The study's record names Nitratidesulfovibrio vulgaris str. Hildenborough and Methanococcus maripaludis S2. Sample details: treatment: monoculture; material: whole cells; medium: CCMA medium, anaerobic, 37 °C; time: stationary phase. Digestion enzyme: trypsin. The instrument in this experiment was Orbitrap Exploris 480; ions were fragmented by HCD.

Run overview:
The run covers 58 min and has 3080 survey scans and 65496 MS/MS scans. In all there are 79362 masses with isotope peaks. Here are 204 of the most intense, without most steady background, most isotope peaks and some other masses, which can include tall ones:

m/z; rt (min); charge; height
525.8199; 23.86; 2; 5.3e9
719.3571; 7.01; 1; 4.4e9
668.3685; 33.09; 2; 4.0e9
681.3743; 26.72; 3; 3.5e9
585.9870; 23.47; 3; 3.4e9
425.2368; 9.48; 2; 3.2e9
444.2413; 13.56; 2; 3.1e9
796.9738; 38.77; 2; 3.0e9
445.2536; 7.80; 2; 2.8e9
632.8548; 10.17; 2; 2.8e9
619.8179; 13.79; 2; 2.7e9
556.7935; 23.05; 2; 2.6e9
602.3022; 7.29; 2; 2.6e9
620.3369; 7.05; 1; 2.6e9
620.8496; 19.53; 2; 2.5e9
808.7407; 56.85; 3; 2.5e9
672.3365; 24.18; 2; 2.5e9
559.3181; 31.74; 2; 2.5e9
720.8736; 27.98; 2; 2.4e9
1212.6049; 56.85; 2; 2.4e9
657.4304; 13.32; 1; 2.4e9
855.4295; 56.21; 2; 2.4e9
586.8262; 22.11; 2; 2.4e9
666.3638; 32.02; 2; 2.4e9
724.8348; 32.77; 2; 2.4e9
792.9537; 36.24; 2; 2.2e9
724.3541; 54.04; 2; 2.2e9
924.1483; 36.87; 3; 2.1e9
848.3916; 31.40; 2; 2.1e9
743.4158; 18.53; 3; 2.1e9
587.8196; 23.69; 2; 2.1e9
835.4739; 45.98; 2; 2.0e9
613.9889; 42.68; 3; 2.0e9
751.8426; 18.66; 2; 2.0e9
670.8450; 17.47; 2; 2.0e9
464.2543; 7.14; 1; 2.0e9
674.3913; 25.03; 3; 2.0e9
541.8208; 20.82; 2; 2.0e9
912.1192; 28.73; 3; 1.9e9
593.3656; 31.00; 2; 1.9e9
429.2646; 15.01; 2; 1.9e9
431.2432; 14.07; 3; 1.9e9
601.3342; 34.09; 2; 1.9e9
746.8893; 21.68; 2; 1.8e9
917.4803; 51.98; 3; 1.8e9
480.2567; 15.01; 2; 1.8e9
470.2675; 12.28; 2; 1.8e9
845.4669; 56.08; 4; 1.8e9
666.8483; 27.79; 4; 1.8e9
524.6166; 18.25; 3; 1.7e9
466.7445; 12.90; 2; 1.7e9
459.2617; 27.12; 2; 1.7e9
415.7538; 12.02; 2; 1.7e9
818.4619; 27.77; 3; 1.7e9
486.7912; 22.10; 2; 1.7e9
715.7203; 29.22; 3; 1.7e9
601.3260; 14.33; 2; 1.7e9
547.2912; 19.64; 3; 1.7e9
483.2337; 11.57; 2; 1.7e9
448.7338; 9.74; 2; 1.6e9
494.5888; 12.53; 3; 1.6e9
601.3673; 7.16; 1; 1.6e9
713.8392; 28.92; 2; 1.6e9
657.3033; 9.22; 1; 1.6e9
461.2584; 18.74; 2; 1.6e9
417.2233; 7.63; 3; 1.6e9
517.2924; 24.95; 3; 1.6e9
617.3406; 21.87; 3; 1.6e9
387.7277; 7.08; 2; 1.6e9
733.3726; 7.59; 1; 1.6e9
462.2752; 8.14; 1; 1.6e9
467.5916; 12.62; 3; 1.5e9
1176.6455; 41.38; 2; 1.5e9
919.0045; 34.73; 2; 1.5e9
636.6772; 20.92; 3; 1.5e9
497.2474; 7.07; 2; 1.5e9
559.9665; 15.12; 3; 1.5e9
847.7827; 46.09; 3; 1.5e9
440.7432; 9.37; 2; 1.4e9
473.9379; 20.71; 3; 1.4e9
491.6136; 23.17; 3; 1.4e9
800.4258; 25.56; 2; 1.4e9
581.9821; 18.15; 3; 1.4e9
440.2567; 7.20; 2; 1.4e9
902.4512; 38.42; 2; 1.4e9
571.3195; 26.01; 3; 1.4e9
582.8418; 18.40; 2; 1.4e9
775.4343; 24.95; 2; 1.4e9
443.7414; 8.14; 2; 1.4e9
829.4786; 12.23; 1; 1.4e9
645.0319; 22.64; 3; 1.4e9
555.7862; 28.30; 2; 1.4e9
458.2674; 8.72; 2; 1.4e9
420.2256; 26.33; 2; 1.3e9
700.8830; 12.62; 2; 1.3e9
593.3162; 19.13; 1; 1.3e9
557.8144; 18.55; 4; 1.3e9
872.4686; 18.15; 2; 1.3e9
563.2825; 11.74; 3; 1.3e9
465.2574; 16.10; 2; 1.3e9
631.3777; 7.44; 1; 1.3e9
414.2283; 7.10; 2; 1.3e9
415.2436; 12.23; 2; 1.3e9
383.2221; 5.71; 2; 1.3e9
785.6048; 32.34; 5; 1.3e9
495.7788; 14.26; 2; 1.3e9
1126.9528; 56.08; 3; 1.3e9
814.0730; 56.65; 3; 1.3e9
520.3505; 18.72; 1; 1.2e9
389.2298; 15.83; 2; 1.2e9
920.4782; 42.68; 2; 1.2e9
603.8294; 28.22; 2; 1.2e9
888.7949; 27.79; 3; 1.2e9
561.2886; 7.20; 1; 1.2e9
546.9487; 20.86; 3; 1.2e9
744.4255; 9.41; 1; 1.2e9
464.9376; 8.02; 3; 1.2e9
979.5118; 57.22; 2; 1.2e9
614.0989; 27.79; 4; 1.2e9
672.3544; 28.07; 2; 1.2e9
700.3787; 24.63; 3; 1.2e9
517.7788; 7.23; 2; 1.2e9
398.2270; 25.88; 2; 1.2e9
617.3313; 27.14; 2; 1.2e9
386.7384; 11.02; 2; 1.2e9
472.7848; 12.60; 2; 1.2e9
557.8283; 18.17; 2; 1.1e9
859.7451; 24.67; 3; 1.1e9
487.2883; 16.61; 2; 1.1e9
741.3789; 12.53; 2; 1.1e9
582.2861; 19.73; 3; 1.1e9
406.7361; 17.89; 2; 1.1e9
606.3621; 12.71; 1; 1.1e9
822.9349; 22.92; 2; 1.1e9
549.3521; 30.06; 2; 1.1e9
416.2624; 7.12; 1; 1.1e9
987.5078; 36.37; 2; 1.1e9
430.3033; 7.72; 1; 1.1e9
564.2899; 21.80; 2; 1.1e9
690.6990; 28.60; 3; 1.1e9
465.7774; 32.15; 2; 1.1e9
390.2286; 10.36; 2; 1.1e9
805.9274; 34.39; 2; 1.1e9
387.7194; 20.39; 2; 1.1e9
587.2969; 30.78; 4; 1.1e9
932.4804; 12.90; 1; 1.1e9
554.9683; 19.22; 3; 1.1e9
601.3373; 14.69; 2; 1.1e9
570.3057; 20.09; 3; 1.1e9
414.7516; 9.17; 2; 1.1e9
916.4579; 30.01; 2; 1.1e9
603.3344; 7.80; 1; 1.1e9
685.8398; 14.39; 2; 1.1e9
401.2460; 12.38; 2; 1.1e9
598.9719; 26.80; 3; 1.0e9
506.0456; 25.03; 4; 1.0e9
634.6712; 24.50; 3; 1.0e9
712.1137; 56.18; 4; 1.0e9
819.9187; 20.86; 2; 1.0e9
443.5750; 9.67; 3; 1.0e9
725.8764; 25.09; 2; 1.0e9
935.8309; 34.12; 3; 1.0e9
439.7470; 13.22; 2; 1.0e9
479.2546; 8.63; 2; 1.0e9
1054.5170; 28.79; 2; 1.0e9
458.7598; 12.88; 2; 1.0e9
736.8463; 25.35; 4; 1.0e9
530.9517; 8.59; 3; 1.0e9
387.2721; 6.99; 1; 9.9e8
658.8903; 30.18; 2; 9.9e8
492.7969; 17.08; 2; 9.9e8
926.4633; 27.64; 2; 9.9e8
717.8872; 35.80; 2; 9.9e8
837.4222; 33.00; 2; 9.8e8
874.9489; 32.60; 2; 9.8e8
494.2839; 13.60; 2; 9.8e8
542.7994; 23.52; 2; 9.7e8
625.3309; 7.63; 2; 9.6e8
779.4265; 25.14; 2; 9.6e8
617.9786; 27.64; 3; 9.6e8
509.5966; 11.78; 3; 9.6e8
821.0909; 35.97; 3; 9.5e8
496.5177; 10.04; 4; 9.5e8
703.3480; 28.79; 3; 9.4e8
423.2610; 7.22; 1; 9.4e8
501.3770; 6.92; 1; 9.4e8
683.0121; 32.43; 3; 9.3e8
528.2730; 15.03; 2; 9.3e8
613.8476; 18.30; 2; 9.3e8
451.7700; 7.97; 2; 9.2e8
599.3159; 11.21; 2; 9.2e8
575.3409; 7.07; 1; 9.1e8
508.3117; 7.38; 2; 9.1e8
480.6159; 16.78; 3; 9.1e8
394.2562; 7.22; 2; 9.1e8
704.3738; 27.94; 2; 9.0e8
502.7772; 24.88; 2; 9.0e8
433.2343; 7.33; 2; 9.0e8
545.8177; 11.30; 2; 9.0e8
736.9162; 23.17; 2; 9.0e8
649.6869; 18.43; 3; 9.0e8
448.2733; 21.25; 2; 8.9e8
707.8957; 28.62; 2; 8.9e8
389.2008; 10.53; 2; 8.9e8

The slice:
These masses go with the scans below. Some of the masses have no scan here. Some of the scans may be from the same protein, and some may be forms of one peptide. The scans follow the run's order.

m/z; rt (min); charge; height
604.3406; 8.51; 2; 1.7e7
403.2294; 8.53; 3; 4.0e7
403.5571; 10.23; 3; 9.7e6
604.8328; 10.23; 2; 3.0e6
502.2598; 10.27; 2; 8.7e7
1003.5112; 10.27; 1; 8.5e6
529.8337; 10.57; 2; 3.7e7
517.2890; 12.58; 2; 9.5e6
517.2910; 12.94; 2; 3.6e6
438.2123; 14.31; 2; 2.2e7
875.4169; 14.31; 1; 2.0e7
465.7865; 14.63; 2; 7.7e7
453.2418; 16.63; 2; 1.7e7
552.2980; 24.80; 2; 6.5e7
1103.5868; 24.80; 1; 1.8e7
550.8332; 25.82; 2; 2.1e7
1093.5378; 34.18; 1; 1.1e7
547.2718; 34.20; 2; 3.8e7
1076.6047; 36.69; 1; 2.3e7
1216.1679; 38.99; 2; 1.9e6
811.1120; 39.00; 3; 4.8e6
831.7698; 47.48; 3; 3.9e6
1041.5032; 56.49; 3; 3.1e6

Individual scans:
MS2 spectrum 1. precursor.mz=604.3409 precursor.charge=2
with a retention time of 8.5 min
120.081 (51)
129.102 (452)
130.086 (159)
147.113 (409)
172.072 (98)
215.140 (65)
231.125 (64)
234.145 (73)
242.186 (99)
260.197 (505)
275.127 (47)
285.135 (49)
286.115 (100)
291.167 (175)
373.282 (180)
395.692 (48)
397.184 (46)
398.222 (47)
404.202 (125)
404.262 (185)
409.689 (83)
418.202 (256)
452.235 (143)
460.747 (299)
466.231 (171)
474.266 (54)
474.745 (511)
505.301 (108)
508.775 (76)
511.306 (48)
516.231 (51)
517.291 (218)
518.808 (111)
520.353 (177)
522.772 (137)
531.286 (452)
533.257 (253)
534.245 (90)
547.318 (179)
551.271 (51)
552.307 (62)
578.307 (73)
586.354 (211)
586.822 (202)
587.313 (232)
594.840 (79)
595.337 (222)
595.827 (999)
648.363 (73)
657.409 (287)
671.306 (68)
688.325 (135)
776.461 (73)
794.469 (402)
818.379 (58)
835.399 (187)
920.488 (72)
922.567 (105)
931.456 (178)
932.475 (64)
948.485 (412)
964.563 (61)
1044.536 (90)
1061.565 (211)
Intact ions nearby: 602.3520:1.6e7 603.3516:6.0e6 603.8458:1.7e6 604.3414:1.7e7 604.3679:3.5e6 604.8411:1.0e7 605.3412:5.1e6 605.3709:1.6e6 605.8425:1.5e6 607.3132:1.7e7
Likeliest peptide: NGNKHHFILK
Est. probability: 0.99
Other contenders: none found
Labelled peaks:
imm. F 120.081
y1-H2O 129.102
y1-NH3 130.086
y1 147.113
b2 172.072
y2-H2O 242.186
y2 260.197
internal HH 275.127
internal HF 285.135
b3 286.115
y3 373.282
b4-NH3 397.184
internal HFI 398.222
b7-NH3 2+ 409.689
b7 2+ 418.202
b8-NH3 2+ 466.231
b8 2+ 474.745
internal HFIL 511.306
y8 2+ 518.808
y4 520.353
b9-NH3 2+ 522.772
b9 2+ 531.286
b5-H2O 533.257
b5-NH3 534.245
y9 2+ 547.318
b5 551.271
parent-H2O 2+ 595.337
parent-NH3 2+ 595.827
y5 657.409
b6-NH3 671.306
b6 688.325
y6 794.469
b7-NH3 818.379
b7 835.399
a8 920.488
y7 922.567
b8-NH3 931.456
b8 948.485
b9-NH3 1044.536
b9 1061.565

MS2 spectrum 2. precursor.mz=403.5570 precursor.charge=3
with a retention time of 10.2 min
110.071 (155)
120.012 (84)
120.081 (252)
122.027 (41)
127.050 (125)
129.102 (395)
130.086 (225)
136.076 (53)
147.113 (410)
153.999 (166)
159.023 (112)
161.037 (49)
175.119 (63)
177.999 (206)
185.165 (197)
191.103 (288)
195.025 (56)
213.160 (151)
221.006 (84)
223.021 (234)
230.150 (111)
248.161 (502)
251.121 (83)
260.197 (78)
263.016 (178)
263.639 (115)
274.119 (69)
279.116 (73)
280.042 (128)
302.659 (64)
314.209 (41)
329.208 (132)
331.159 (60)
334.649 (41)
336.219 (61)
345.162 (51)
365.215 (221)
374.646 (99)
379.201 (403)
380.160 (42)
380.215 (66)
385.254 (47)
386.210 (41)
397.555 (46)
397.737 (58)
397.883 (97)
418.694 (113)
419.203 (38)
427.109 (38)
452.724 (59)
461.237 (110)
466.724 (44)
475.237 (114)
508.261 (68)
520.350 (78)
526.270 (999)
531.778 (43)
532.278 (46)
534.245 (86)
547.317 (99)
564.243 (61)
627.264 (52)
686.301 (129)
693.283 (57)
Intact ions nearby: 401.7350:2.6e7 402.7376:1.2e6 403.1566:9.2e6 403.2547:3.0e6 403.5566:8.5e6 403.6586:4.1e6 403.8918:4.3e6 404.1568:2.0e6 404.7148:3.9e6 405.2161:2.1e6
Relative to scan 1, this peptide measures about 0.98 Da heavier. Shared peaks include scan 1's y1, y2, y4 and y9 2+. Shifted by that mass, divided by the ion's charge: scan 1's b7 2+ to 418.694, b8 2+ to 475.237, b9 2+ to 531.778.
Likeliest peptide: N(+0.98)GNKHHFILK
Est. probability: 0.98
Other contenders: none found
Labelled peaks:
imm. H 110.071
imm. F 120.081
y1-H2O 129.102
y1-NH3 130.086
y1 147.113
y2 260.197
y5 2+ 329.208
b6 2+ 345.162
y9 3+ 365.215
parent-H2O 3+ 397.555
y6 2+ 397.737
parent-NH3 3+ 397.883
b7 2+ 418.694
b8-NH3 2+ 466.724
b8 2+ 475.237
y4 520.350
b9 2+ 531.778
b9 2+ isotope 532.278
b5-H2O 534.245
y9 2+ 547.317

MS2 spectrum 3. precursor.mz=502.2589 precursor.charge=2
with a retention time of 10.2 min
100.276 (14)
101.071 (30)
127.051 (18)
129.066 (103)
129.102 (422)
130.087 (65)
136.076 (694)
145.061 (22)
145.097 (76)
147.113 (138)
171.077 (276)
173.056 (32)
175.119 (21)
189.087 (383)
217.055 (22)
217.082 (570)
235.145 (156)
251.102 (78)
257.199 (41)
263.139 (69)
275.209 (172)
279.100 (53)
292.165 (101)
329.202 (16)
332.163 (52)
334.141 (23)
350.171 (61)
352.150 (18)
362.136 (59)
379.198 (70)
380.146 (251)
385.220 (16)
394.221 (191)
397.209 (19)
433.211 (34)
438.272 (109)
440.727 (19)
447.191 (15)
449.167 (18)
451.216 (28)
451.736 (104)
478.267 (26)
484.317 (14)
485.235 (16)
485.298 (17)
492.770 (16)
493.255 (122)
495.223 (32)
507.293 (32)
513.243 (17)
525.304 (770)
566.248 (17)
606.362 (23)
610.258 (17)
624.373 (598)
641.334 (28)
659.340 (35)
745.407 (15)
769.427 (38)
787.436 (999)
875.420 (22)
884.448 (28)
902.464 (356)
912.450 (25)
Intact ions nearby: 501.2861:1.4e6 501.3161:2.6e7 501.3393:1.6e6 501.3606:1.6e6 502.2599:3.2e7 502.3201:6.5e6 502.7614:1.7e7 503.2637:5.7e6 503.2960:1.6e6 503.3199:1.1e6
Likeliest peptide: TDYVSYKK
Est. probability: 0.99
Other contenders: none found
Labelled peaks:
y1-H2O 129.102
y1-NH3 130.087
imm. Y 136.076
y1 147.113
a2 189.087
b2 217.082
internal YV-CO 235.145
internal SY 251.102
y2-H2O 257.199
internal YV 263.139
y2 275.209
internal DY 279.100
internal YK 292.165
internal YVS-H2O 332.163
internal YVS 350.171
a3 352.150
b3-H2O 362.136
internal SYK 379.198
b3 380.146
y6-H2O 2+ 385.220
y6 2+ 394.221
y3 438.272
y7 2+ 451.736
internal VSYK 478.267
parent-H2O 2+ 493.255
y4-H2O 507.293
y4 525.304
b5 566.248
y5-H2O 606.362
y5 624.373
y6-H2O 769.427
y6 787.436
y7-H2O 884.448
y7 902.464

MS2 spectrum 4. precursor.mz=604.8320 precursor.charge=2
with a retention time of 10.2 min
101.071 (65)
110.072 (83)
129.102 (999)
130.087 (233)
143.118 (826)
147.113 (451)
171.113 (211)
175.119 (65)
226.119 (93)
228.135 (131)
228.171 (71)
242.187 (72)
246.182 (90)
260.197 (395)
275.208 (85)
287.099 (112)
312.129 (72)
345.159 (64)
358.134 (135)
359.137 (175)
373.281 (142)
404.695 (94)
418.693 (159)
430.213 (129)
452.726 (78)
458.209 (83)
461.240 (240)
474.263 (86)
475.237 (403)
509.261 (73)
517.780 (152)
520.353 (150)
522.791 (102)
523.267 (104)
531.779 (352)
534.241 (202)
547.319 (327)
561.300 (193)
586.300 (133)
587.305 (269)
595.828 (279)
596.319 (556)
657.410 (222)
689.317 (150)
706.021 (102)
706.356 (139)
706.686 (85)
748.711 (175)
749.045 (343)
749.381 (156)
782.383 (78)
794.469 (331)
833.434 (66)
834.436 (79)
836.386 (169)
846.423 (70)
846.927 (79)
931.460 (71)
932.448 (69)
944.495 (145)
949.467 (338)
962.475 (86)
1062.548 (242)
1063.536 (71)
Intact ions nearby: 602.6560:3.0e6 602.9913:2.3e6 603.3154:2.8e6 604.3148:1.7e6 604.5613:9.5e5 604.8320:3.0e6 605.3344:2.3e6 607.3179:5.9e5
The same neutral mass as scan 2, in a different charge state and at about the same time. Recurring here: scan 2's b6 2+, b7 2+, b8 2+, b9 2+, y1, y2, y4 and y9 2+.
Likeliest peptide: N(+0.98)GNKHHFILK
Est. probability: 0.99
Other contenders: none found
Labelled peaks:
imm. H 110.072
y1-H2O 129.102
y1-NH3 130.087
y1 147.113
y2-H2O 242.187
y2 260.197
b3 287.099
b6 2+ 345.159
y3 373.281
b7 2+ 418.693
b8 2+ 475.237
y4 520.353
b9-NH3 2+ 523.267
b9 2+ 531.779
b5-H2O 534.241
y9 2+ 547.319
parent-H2O 2+ 595.828
parent-NH3 2+ 596.319
y5 657.410
b6 689.317
y6 794.469
b7 836.386
b8-H2O 931.460
b8-NH3 932.448
b8 949.467
b9 1062.548

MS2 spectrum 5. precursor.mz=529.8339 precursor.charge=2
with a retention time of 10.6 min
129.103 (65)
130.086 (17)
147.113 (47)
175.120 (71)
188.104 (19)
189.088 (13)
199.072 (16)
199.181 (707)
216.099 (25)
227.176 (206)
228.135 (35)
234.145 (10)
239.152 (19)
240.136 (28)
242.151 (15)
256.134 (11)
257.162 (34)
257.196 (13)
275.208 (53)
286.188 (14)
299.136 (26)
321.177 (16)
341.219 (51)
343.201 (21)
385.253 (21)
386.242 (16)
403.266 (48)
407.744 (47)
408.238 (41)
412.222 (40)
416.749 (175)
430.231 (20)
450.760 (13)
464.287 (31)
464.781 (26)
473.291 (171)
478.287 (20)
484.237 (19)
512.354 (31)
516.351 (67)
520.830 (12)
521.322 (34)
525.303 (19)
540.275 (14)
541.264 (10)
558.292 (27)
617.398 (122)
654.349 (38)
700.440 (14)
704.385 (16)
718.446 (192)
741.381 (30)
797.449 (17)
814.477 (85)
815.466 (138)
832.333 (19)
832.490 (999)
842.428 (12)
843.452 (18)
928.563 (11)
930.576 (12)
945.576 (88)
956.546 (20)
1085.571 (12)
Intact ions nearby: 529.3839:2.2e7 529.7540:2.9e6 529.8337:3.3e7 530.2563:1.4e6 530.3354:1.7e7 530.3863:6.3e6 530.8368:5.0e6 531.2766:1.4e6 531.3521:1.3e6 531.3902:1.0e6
Likeliest peptide: LINTTLQKK
Est. probability: 0.50
Other contenders: IINTTLQKK (0.50)
Labelled peaks for the first candidate:
y1-H2O 129.103
y1-NH3 130.086
y1 147.113
internal NT-CO 188.104
a2 199.181
internal NT 216.099
b2 227.176
internal IN 228.135
internal LQ 242.151
internal QK 257.162
y2-H2O 257.196
y2 275.208
b3 341.219
y3-NH3 386.242
y3 403.266
y7-H2O 2+ 407.744
y7-NH3 2+ 408.238
y7 2+ 416.749
internal INTT 430.231
y8-H2O 2+ 464.287
y8-NH3 2+ 464.781
y8 2+ 473.291
y4 516.351
parent-H2O 2+ 520.830
parent-NH3 2+ 521.322
b5-H2O 525.303
y5 617.398
y6-H2O 700.440
y6 718.446
y7-H2O 814.477
y7-NH3 815.466
y7 832.490
y8 945.576
Another precursor seems to contribute: ESTSGIYSSK, charge 2, m/z 529.76; its peaks: y2 234.145, y3 321.177, y4 484.237, y6 654.349, y7 741.381, y8 842.428

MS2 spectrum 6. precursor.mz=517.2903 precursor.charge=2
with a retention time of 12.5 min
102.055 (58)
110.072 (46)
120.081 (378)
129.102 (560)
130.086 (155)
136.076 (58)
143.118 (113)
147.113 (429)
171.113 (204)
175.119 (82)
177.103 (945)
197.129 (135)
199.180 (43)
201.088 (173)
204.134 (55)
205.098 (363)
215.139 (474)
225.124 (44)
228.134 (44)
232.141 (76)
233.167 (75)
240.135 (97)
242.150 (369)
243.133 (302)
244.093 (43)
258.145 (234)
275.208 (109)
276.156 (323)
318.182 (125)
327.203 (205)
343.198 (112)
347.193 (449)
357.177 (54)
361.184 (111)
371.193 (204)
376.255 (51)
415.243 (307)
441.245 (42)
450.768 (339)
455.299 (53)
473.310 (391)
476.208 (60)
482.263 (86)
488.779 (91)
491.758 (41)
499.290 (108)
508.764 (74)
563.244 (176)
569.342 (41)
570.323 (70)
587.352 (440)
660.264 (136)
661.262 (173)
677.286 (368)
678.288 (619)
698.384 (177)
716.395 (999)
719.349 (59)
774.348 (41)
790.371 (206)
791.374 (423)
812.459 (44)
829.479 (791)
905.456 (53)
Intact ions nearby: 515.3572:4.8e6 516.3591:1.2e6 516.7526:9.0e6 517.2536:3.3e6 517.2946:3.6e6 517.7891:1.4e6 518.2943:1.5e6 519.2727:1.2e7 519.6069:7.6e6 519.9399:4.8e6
Likeliest peptide: GFIENPTKK
Est. probability: 0.99
Other contenders: none found
Labelled peaks:
imm. E 102.055
imm. F 120.081
y1-H2O 129.102
y1-NH3 130.086
y1 147.113
a2 177.103
b2 205.098
internal EN 244.093
y2 275.208
b3 318.182
internal PTK 327.203
internal IEN 357.177
y3 376.255
y7 2+ 415.243
internal NPTK 441.245
y4-H2O 455.299
y4 473.310
y8 2+ 488.779
y5-H2O 569.342
y5-NH3 570.323
y5 587.352
y6-H2O 698.384
y6 716.395
y7-NH3 812.459
y7 829.479
Another precursor seems to contribute: ELINSDEGR, charge 2, m/z 516.75; its peaks: y1 175.119, y2 232.141, b2 243.133, y3 361.184, y4 476.208, y5 563.244, y6 677.286, y7 790.371

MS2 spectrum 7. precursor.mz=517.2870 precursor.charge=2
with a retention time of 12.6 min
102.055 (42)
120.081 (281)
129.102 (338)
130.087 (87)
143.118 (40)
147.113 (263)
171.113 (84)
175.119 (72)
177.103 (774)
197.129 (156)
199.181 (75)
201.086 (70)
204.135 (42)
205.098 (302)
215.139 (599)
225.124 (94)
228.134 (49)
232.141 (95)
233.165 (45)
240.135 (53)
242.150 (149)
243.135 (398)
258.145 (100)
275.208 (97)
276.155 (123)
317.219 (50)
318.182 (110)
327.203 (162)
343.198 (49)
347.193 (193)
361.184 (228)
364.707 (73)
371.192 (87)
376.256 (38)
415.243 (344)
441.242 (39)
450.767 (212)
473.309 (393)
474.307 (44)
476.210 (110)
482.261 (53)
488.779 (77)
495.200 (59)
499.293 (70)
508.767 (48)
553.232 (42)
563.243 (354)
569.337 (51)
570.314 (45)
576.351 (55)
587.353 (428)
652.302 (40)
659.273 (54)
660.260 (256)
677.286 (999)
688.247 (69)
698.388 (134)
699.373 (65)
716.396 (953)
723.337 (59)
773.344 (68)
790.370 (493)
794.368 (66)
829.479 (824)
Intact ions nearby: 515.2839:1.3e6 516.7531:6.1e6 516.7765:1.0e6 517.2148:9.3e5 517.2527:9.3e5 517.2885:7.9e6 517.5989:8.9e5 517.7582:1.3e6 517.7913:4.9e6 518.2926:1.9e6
The same precursor as scan 6 and at about the same time. The peaks in common include that scan's y2, y3, y4, y5, y6, y7, y7 2+ and y8 2+.
Likeliest peptide: GFIENPTKK
Est. probability: 0.99
Other contenders: none found
Labelled peaks:
imm. E 102.055
imm. F 120.081
y1-H2O 129.102
y1-NH3 130.087
y1 147.113
a2 177.103
b2 205.098
y2 275.208
b3 318.182
internal PTK 327.203
y3 376.256
y7 2+ 415.243
y4 473.309
y8 2+ 488.779
y5-H2O 569.337
y5 587.353
y6-H2O 698.388
y6-NH3 699.373
y6 716.396
y7 829.479
Another precursor seems to contribute: ELINSDEGR, charge 2, m/z 516.75; its peaks: y1 175.119, y2 232.141, b2 243.135, y3 361.184, y4 476.210, y5 563.243, y6 677.286, y7 790.370

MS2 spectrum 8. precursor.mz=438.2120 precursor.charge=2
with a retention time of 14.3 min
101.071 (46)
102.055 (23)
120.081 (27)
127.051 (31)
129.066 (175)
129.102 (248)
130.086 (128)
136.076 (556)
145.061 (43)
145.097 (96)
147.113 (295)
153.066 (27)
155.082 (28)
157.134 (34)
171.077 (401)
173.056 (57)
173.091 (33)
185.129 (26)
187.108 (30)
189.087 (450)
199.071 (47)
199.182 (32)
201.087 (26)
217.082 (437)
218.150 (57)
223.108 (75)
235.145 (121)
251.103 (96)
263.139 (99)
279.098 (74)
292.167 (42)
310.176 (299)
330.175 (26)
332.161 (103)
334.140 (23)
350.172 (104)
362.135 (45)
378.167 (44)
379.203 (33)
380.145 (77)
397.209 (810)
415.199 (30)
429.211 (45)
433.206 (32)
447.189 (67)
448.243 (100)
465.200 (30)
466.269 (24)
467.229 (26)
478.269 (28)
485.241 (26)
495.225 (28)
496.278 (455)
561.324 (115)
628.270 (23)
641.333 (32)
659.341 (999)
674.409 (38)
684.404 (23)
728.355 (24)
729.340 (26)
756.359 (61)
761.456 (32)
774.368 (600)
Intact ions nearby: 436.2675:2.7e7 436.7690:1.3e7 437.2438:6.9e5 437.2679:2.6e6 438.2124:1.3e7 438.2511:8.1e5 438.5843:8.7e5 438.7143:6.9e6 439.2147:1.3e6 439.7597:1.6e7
Compared with scan 3, this peptide measures about 128.09 Da lighter. Recurring here: scan 3's b2, b3 and y1. Shifted by that mass, divided by the ion's charge: scan 3's y3 to 310.176 (y2 here), y4 to 397.209 (y3 here), y5 to 496.278 (y4 here), y6 to 659.341 (y5 here), y6 2+ to 330.175 (y5 2+ here).
Likeliest peptide: TDYVSYK
Est. probability: 0.99
Other contenders: none found
Labelled peaks:
y1-H2O 129.102
y1-NH3 130.086
imm. Y 136.076
y1 147.113
internal VS 187.108
a2 189.087
b2-H2O 199.071
b2 217.082
internal SY-CO 223.108
internal YV-CO 235.145
internal SY 251.103
internal YV 263.139
internal DY 279.098
y2-H2O 292.167
y2 310.176
y5 2+ 330.175
internal YVS-H2O 332.161
internal YVS 350.172
b3-H2O 362.135
internal DYV 378.167
b3 380.145
y3 397.209
parent-H2O 2+ 429.211
internal DYVS 465.200
y4-H2O 478.269
y4 496.278
y5-H2O 641.333
y5 659.341
y6-H2O 756.359
y6 774.368

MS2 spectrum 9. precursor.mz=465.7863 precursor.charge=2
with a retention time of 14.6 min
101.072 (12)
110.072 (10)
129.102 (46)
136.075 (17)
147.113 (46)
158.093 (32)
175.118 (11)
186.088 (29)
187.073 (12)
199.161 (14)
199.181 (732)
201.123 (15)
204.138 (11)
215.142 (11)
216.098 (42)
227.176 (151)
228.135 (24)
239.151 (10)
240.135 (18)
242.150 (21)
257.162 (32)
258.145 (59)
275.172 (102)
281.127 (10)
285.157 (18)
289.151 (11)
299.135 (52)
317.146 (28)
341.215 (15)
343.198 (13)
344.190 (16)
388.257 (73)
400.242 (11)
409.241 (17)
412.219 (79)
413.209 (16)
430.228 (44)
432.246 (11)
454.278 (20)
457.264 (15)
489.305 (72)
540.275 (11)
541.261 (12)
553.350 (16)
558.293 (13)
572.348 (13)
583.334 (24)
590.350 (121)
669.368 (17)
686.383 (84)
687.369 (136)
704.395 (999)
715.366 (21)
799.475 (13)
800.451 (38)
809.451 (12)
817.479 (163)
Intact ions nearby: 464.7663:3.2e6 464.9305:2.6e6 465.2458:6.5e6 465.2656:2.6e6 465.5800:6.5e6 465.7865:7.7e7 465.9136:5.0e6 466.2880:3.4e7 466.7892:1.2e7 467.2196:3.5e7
Likeliest peptide: LINTTLQK
Est. probability: 0.50
Other contenders: IINTTLQK (0.50)
Labelled peaks for the first candidate:
imm. Q 101.072
y1-H2O 129.102
y1 147.113
a2 199.181
internal NT 216.098
b2 227.176
internal IN 228.135
internal LQ 242.150
y2-H2O 257.162
y2-NH3 258.145
y2 275.172
internal NTT-H2O 299.135
internal NTT 317.146
b3 341.215
internal TLQ 343.198
y6-NH3 2+ 344.190
y3 388.257
y7-H2O 2+ 400.242
y7 2+ 409.241
internal INTT 430.228
y4 489.305
y5-H2O 572.348
y5 590.350
y6-H2O 686.383
y6-NH3 687.369
y6 704.395
y7-H2O 799.475
y7-NH3 800.451
y7 817.479

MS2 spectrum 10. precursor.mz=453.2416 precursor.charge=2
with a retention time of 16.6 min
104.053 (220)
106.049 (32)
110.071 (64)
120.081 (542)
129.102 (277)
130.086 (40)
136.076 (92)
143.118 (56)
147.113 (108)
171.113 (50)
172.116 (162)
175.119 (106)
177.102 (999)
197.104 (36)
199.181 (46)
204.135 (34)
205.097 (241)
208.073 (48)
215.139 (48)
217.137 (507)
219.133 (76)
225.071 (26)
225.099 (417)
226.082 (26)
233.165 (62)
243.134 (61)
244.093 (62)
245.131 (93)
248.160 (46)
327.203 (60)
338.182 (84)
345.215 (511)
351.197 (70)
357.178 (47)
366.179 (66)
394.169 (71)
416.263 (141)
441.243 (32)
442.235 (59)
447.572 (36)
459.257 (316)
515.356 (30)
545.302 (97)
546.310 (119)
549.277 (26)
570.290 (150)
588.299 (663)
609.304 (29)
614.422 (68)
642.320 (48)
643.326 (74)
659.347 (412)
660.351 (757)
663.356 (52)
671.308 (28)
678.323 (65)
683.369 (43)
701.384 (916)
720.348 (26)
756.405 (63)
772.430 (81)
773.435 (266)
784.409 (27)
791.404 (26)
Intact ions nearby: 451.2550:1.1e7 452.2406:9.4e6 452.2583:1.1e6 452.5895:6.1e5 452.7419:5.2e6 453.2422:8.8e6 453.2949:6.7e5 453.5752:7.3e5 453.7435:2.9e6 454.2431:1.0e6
Compared with scan 7, this peptide measures about 128.09 Da lighter. Recurring here: that scan's b2 and y1. Shifted by that mass: that scan's y3 to 248.160 (y2 here), y4 to 345.215 (y3 here), y5 to 459.257 (y4 here), y6 to 588.299 (y5 here), y7 to 701.384 (y6 here).
Likeliest peptide: GFIENPTK
Est. probability: 0.99
Other contenders: none found
Labelled peaks:
imm. F 120.081
y1-H2O 129.102
y1-NH3 130.086
y1 147.113
a2 177.102
b2 205.097
internal IE-CO 215.139
internal EN-H2O 226.082
internal IE 243.134
internal EN 244.093
y2 248.160
y3-H2O 327.203
y3 345.215
y6 2+ 351.197
internal IEN 357.178
y4-H2O 441.243
y4 459.257
y5-H2O 570.290
y5 588.299
y6-H2O 683.369
y6 701.384
Another precursor seems to contribute: MLNEAGLR, charge 2, m/z 452.24; its peaks: y1 175.119, b2 245.131, y4 416.263, y5 545.302, y6 659.347, y7 772.430

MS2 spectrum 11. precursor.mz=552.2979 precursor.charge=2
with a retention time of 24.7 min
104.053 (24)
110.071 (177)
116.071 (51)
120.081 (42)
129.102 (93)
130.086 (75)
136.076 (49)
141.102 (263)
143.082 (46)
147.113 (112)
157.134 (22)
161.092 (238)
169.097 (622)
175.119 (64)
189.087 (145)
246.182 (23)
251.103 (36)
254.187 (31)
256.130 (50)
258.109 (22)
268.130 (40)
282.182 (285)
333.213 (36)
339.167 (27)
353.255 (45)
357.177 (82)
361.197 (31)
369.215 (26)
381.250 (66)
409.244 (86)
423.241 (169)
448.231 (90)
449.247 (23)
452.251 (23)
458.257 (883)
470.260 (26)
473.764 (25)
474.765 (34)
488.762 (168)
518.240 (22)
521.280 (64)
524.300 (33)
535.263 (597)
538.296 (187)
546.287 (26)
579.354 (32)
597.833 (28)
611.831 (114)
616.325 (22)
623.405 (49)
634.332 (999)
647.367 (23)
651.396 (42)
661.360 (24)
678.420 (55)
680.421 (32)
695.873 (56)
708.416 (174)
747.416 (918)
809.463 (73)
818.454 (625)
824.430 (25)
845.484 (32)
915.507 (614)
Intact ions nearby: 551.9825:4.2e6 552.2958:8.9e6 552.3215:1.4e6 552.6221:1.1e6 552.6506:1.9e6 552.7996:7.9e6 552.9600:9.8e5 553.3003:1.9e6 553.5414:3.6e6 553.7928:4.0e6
Likeliest peptide: TSPAIVSSWR
Est. probability: 0.99
Other contenders: none found
Labelled peaks:
internal PA-CO 141.102
a2 161.092
internal PA 169.097
y1 175.119
b2 189.087
internal SPA 256.130
b3-H2O 268.130
internal PAI 282.182
b4-H2O 339.167
b4 357.177
y2 361.197
internal SPAI 369.215
internal PAIV 381.250
y3 448.231
y8-H2O 2+ 449.247
b5-H2O 452.251
y8 2+ 458.257
b5 470.260
y4-NH3 518.240
y4 535.263
y5-H2O 616.325
y5 634.332
y6 747.416
y7 818.454
y8 915.507
Another precursor seems to contribute: RLPAGGVGHMVFVSVK, charge 3, m/z 551.98; its peaks: y1 147.113, y2 246.182, y3 333.213, y5 579.354, b7 651.396, y6 678.420, b8 708.416, y7 809.463

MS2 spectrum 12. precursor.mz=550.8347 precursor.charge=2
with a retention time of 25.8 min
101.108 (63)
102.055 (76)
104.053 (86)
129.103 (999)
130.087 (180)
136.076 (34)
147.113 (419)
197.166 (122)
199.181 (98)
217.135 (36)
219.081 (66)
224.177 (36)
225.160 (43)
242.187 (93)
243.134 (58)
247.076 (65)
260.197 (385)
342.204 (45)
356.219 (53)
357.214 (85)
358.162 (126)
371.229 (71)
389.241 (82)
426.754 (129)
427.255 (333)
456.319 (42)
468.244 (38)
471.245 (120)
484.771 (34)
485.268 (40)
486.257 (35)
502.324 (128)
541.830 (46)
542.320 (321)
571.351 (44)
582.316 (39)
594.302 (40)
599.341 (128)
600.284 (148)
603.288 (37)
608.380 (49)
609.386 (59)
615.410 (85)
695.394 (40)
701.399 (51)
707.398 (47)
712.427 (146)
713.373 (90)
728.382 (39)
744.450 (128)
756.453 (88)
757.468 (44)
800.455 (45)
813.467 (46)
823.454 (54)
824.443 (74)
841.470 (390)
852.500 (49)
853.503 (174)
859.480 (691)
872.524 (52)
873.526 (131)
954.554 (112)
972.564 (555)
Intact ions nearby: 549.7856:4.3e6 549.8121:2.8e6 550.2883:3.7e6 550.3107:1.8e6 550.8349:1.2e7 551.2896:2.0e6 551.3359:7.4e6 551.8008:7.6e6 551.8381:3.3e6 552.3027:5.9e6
Likeliest peptide: KLDEILEIK
Est. probability: 0.50
Other contenders: KLDEILELK (0.50)
Labelled peaks for the first candidate:
a1 101.108
imm. E 102.055
y1-H2O 129.103
y1-NH3 130.087
y1 147.113
b2-H2O 224.177
b2-NH3 225.160
b2 242.187
internal EI 243.134
y2 260.197
internal EIL 356.219
b3 357.214
internal LDE 358.162
y3-H2O 371.229
y3 389.241
b4-H2O 468.244
internal LDEI 471.245
b4 486.257
y4 502.324
parent-H2O 2+ 541.830
parent-NH3 2+ 542.320
a5 571.351
b5-NH3 582.316
b5 599.341
y5 615.410
b6-NH3 695.394
b6 712.427
y6 744.450
b7-H2O 823.454
b7-NH3 824.443
b7 841.470
y7 859.480
b8 954.554
y8 972.564

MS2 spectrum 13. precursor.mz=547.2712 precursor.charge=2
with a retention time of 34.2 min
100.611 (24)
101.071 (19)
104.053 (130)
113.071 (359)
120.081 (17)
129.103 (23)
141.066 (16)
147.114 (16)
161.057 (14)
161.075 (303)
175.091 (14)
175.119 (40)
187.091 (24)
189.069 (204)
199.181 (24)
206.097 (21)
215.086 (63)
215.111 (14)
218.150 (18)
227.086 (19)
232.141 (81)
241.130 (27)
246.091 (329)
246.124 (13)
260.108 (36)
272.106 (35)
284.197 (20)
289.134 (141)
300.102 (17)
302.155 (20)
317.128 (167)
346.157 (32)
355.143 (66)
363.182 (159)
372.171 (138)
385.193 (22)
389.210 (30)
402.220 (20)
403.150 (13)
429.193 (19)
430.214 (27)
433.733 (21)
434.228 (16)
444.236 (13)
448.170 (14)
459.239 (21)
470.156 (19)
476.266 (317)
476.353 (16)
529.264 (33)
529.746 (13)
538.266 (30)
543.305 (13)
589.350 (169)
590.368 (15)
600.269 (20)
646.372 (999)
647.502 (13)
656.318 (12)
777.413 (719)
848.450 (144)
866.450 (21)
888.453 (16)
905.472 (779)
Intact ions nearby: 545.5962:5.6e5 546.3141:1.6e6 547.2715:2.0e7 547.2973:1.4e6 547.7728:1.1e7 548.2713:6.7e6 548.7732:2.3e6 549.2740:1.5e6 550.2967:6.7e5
Likeliest peptide: GMGAMGLLMGR
Est. probability: 0.99
Other contenders: none found
Labelled peaks:
imm. M 104.053
a2 161.075
y1 175.119
b2 189.069
y2-NH3 215.111
y2 232.141
b3 246.091
internal MGA 260.108
internal GLL 284.197
a4 289.134
internal MGL 302.155
b4 317.128
y3-NH3 346.157
y3 363.182
y7 2+ 389.210
b5 448.170
y4-NH3 459.239
y4 476.266
parent-H2O 2+ 538.266
y5 589.350
b7-H2O 600.269
y6 646.372
y7 777.413
y8 848.450
y9-NH3 888.453
y9 905.472

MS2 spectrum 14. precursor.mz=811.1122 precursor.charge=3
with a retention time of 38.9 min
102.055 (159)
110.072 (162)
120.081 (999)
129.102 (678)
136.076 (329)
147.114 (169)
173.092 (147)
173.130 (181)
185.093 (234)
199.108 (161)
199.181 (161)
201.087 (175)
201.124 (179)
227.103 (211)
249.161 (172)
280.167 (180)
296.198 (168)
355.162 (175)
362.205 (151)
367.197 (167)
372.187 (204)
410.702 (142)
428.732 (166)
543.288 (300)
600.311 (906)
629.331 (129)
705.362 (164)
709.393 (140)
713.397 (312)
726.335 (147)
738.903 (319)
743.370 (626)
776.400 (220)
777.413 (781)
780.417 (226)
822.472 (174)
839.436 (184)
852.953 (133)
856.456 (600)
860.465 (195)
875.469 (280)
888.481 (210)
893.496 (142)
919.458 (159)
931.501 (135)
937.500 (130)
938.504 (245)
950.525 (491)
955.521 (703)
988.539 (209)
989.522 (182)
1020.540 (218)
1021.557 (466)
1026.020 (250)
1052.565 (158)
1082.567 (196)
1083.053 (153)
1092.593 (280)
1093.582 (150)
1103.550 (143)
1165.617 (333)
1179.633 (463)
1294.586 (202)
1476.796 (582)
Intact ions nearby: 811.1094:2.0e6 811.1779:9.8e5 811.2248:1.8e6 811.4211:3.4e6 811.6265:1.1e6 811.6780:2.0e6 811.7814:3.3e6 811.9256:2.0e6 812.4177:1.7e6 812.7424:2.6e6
Likeliest peptide: NGKTDLNLVPSISAAGIEEVYLK
Est. probability: 0.99
Other contenders: none found
Labelled peaks:
imm. E 102.055
y1-H2O 129.102
imm. Y 136.076
y1 147.114
b7 2+ 372.187
b8 2+ 428.732
b6 629.331
b7-NH3 726.335
y14 2+ 738.903
b7 743.370
y6 780.417
b8-NH3 839.436
b8 856.456
y7 893.496
b9-H2O 937.500
b9-NH3 938.504
y8 950.525
b9 955.521
y9 1021.557
b10 1052.565
y10 1092.593
y11 1179.633
y14 1476.796
Another precursor seems to contribute: KFDTNVAVNNVSFSVNKGEIFAFLGPNGAGK, charge 4, m/z 811.18; its peaks: y6 543.288, y7 600.311, b6 705.362, y8 713.397, b7 776.400, y9 860.465, b8 875.469, y10 931.501, b10 1103.550

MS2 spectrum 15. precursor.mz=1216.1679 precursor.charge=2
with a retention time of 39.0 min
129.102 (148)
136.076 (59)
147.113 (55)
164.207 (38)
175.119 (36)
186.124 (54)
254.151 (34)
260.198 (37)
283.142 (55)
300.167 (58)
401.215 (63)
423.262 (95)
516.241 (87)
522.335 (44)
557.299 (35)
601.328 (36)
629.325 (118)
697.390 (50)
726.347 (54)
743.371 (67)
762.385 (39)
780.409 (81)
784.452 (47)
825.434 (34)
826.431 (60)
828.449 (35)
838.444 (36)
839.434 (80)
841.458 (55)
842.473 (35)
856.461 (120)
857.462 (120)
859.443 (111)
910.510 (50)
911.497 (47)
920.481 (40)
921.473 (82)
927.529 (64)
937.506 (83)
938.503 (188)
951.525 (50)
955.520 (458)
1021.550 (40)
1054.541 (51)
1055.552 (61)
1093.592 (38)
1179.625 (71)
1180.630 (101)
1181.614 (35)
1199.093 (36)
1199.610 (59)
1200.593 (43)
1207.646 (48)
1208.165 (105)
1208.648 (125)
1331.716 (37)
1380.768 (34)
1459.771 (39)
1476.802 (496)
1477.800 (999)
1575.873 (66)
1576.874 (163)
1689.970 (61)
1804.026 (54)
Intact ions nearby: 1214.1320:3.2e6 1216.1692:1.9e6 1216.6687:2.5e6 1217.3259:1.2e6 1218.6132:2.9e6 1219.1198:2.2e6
Same neutral mass as scan 14, at another charge and at about the same time. The peaks in common include that scan's b7, b8, b9, y1, y6, y9, y11 and y14.
Likeliest peptide: NGKTDLNLVPSISAAGIEEVYLK
Est. probability: 0.99
Other contenders: none found
Labelled peaks:
y1-H2O 129.102
imm. Y 136.076
y1 147.113
internal GK 186.124
y2 260.198
b3-NH3 283.142
b3 300.167
b4 401.215
y3 423.262
b5 516.241
y4 522.335
a6 601.328
b6 629.325
b7-NH3 726.347
b7 743.371
y6 780.409
b8-H2O 838.444
b8-NH3 839.434
b8 856.461
b8 isotope 857.462
a9 927.529
b9-H2O 937.506
b9-NH3 938.503
b9 955.520
y9 1021.550
y11 1179.625
y11 isotope 1180.630
parent-NH3 2+ 1207.646
y14-NH3 1459.771
y14 1476.802
y15 1575.873

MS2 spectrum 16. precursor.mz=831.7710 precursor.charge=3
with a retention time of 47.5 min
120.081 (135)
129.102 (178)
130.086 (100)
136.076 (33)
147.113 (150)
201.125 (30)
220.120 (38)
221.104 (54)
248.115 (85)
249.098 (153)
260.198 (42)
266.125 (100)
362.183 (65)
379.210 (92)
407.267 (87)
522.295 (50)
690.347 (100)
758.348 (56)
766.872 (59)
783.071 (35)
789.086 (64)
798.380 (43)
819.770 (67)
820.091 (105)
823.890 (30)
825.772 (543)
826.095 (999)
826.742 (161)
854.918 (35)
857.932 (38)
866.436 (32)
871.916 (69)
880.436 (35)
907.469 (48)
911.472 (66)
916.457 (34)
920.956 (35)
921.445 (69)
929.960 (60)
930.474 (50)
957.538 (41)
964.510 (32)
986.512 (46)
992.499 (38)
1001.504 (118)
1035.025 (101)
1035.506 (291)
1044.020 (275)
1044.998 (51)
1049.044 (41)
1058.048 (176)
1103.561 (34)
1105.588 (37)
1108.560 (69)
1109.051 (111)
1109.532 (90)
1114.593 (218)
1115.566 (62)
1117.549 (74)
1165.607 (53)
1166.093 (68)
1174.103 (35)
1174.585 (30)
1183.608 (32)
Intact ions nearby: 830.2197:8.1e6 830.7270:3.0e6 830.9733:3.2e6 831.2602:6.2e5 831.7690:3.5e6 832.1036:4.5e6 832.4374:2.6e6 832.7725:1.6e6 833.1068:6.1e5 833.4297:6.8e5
Likeliest peptide: no peptide assigned

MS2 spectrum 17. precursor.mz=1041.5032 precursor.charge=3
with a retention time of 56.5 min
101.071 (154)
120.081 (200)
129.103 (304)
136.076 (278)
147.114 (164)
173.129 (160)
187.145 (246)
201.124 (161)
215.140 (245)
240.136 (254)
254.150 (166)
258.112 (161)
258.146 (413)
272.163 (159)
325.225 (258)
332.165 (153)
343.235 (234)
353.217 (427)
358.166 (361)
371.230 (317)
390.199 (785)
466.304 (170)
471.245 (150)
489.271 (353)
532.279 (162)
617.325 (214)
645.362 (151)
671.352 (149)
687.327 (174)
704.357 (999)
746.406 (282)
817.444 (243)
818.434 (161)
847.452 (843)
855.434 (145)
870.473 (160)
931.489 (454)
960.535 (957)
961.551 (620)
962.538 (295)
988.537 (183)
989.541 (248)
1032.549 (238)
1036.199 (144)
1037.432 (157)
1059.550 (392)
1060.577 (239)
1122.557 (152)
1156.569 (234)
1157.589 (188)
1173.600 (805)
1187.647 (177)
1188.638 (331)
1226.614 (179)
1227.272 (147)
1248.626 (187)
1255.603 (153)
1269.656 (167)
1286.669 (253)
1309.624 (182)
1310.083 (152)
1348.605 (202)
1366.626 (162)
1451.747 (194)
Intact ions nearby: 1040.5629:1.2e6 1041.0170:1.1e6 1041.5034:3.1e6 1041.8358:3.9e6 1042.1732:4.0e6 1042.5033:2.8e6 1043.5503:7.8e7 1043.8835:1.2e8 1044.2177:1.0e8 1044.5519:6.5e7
Likeliest peptide: GMSSMSVEEVESIIEDIINQNISQVNEK
Est. probability: 0.90
Other contenders: none found
Labelled peaks:
imm. Q 101.071
y1-H2O 129.103
y1 147.114
y2-H2O 258.146
y3 390.199
internal IIED 471.245
y4 489.271
y5 617.325
y6-NH3 687.327
y6 704.357
y7 817.444
y8 931.489
b10 1037.432
y9 1059.550
y10-NH3 1156.569
y20 2+ 1157.589
y10 1173.600
y11-NH3 1269.656
y11 1286.669
Another precursor seems to contribute: VGTIITATGYDEFDATKKEEYGYGVYDNVITTLEVER, charge 4, m/z 1040.77; its peaks: b4 371.230, y4 532.279, y5 645.362, y6 746.406, y7 847.452, y8 960.535, y12 1451.747

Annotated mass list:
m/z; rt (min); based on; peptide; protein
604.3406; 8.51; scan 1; NGNKHHFILK; TiaS-like TCKD domain-containing protein (Q6LWW1)
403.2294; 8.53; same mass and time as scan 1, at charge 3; NGNKHHFILK; TiaS-like TCKD domain-containing protein (Q6LWW1)
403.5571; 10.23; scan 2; N(+0.98)GNKHHFILK; TiaS-like TCKD domain-containing protein (Q6LWW1)
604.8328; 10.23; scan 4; N(+0.98)GNKHHFILK; TiaS-like TCKD domain-containing protein (Q6LWW1)
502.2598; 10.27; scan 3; TDYVSYKK; TiaS-like TCKD domain-containing protein (Q6LWW1)
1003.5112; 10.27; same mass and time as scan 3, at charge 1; TDYVSYKK; TiaS-like TCKD domain-containing protein (Q6LWW1)
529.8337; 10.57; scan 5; LINTTLQKK (I or L uncertain); gatE
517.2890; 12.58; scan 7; GFIENPTKK; gatE
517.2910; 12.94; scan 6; GFIENPTKK; gatE
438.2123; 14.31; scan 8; TDYVSYK; TiaS-like TCKD domain-containing protein (Q6LWW1)
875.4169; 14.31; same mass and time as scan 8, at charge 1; TDYVSYK; TiaS-like TCKD domain-containing protein (Q6LWW1)
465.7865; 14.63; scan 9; LINTTLQK (I or L uncertain); gatE
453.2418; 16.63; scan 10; GFIENPTK; gatE
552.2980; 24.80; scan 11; TSPAIVSSWR; TiaS-like TCKD domain-containing protein (Q6LWW1)
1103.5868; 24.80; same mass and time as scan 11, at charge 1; TSPAIVSSWR; TiaS-like TCKD domain-containing protein (Q6LWW1)
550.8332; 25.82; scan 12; KLDEILEIK (I or L uncertain); gatE
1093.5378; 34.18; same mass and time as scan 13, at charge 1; GMGAMGLLMGR; gatE
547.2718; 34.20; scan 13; GMGAMGLLMGR; gatE
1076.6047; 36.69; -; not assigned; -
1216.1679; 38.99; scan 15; NGKTDLNLVPSISAAGIEEVYLK; TiaS-like TCKD domain-containing protein (Q6LWW1)
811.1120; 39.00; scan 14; NGKTDLNLVPSISAAGIEEVYLK; TiaS-like TCKD domain-containing protein (Q6LWW1)
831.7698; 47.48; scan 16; not assigned; -
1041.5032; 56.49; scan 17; GMSSMSVEEVESIIEDIINQNISQVNEK; gatE

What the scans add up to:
- Scans 1, 2, 3, 4, 8, 11, 14 and 15: 5 peptides of TiaS-like TCKD domain-containing protein (MMP1593, Q6LWW1). These scans cover residues 2-9 and 43-85 of its 301 residues.
- Scans 5, 6, 7, 9, 10, 12, 13 and 17: 7 peptides of Glutamyl-tRNA(Gln) amidotransferase subunit E (gatE, Q6LXT2). These scans cover residues 549-604 and 617-625 of its 631 residues.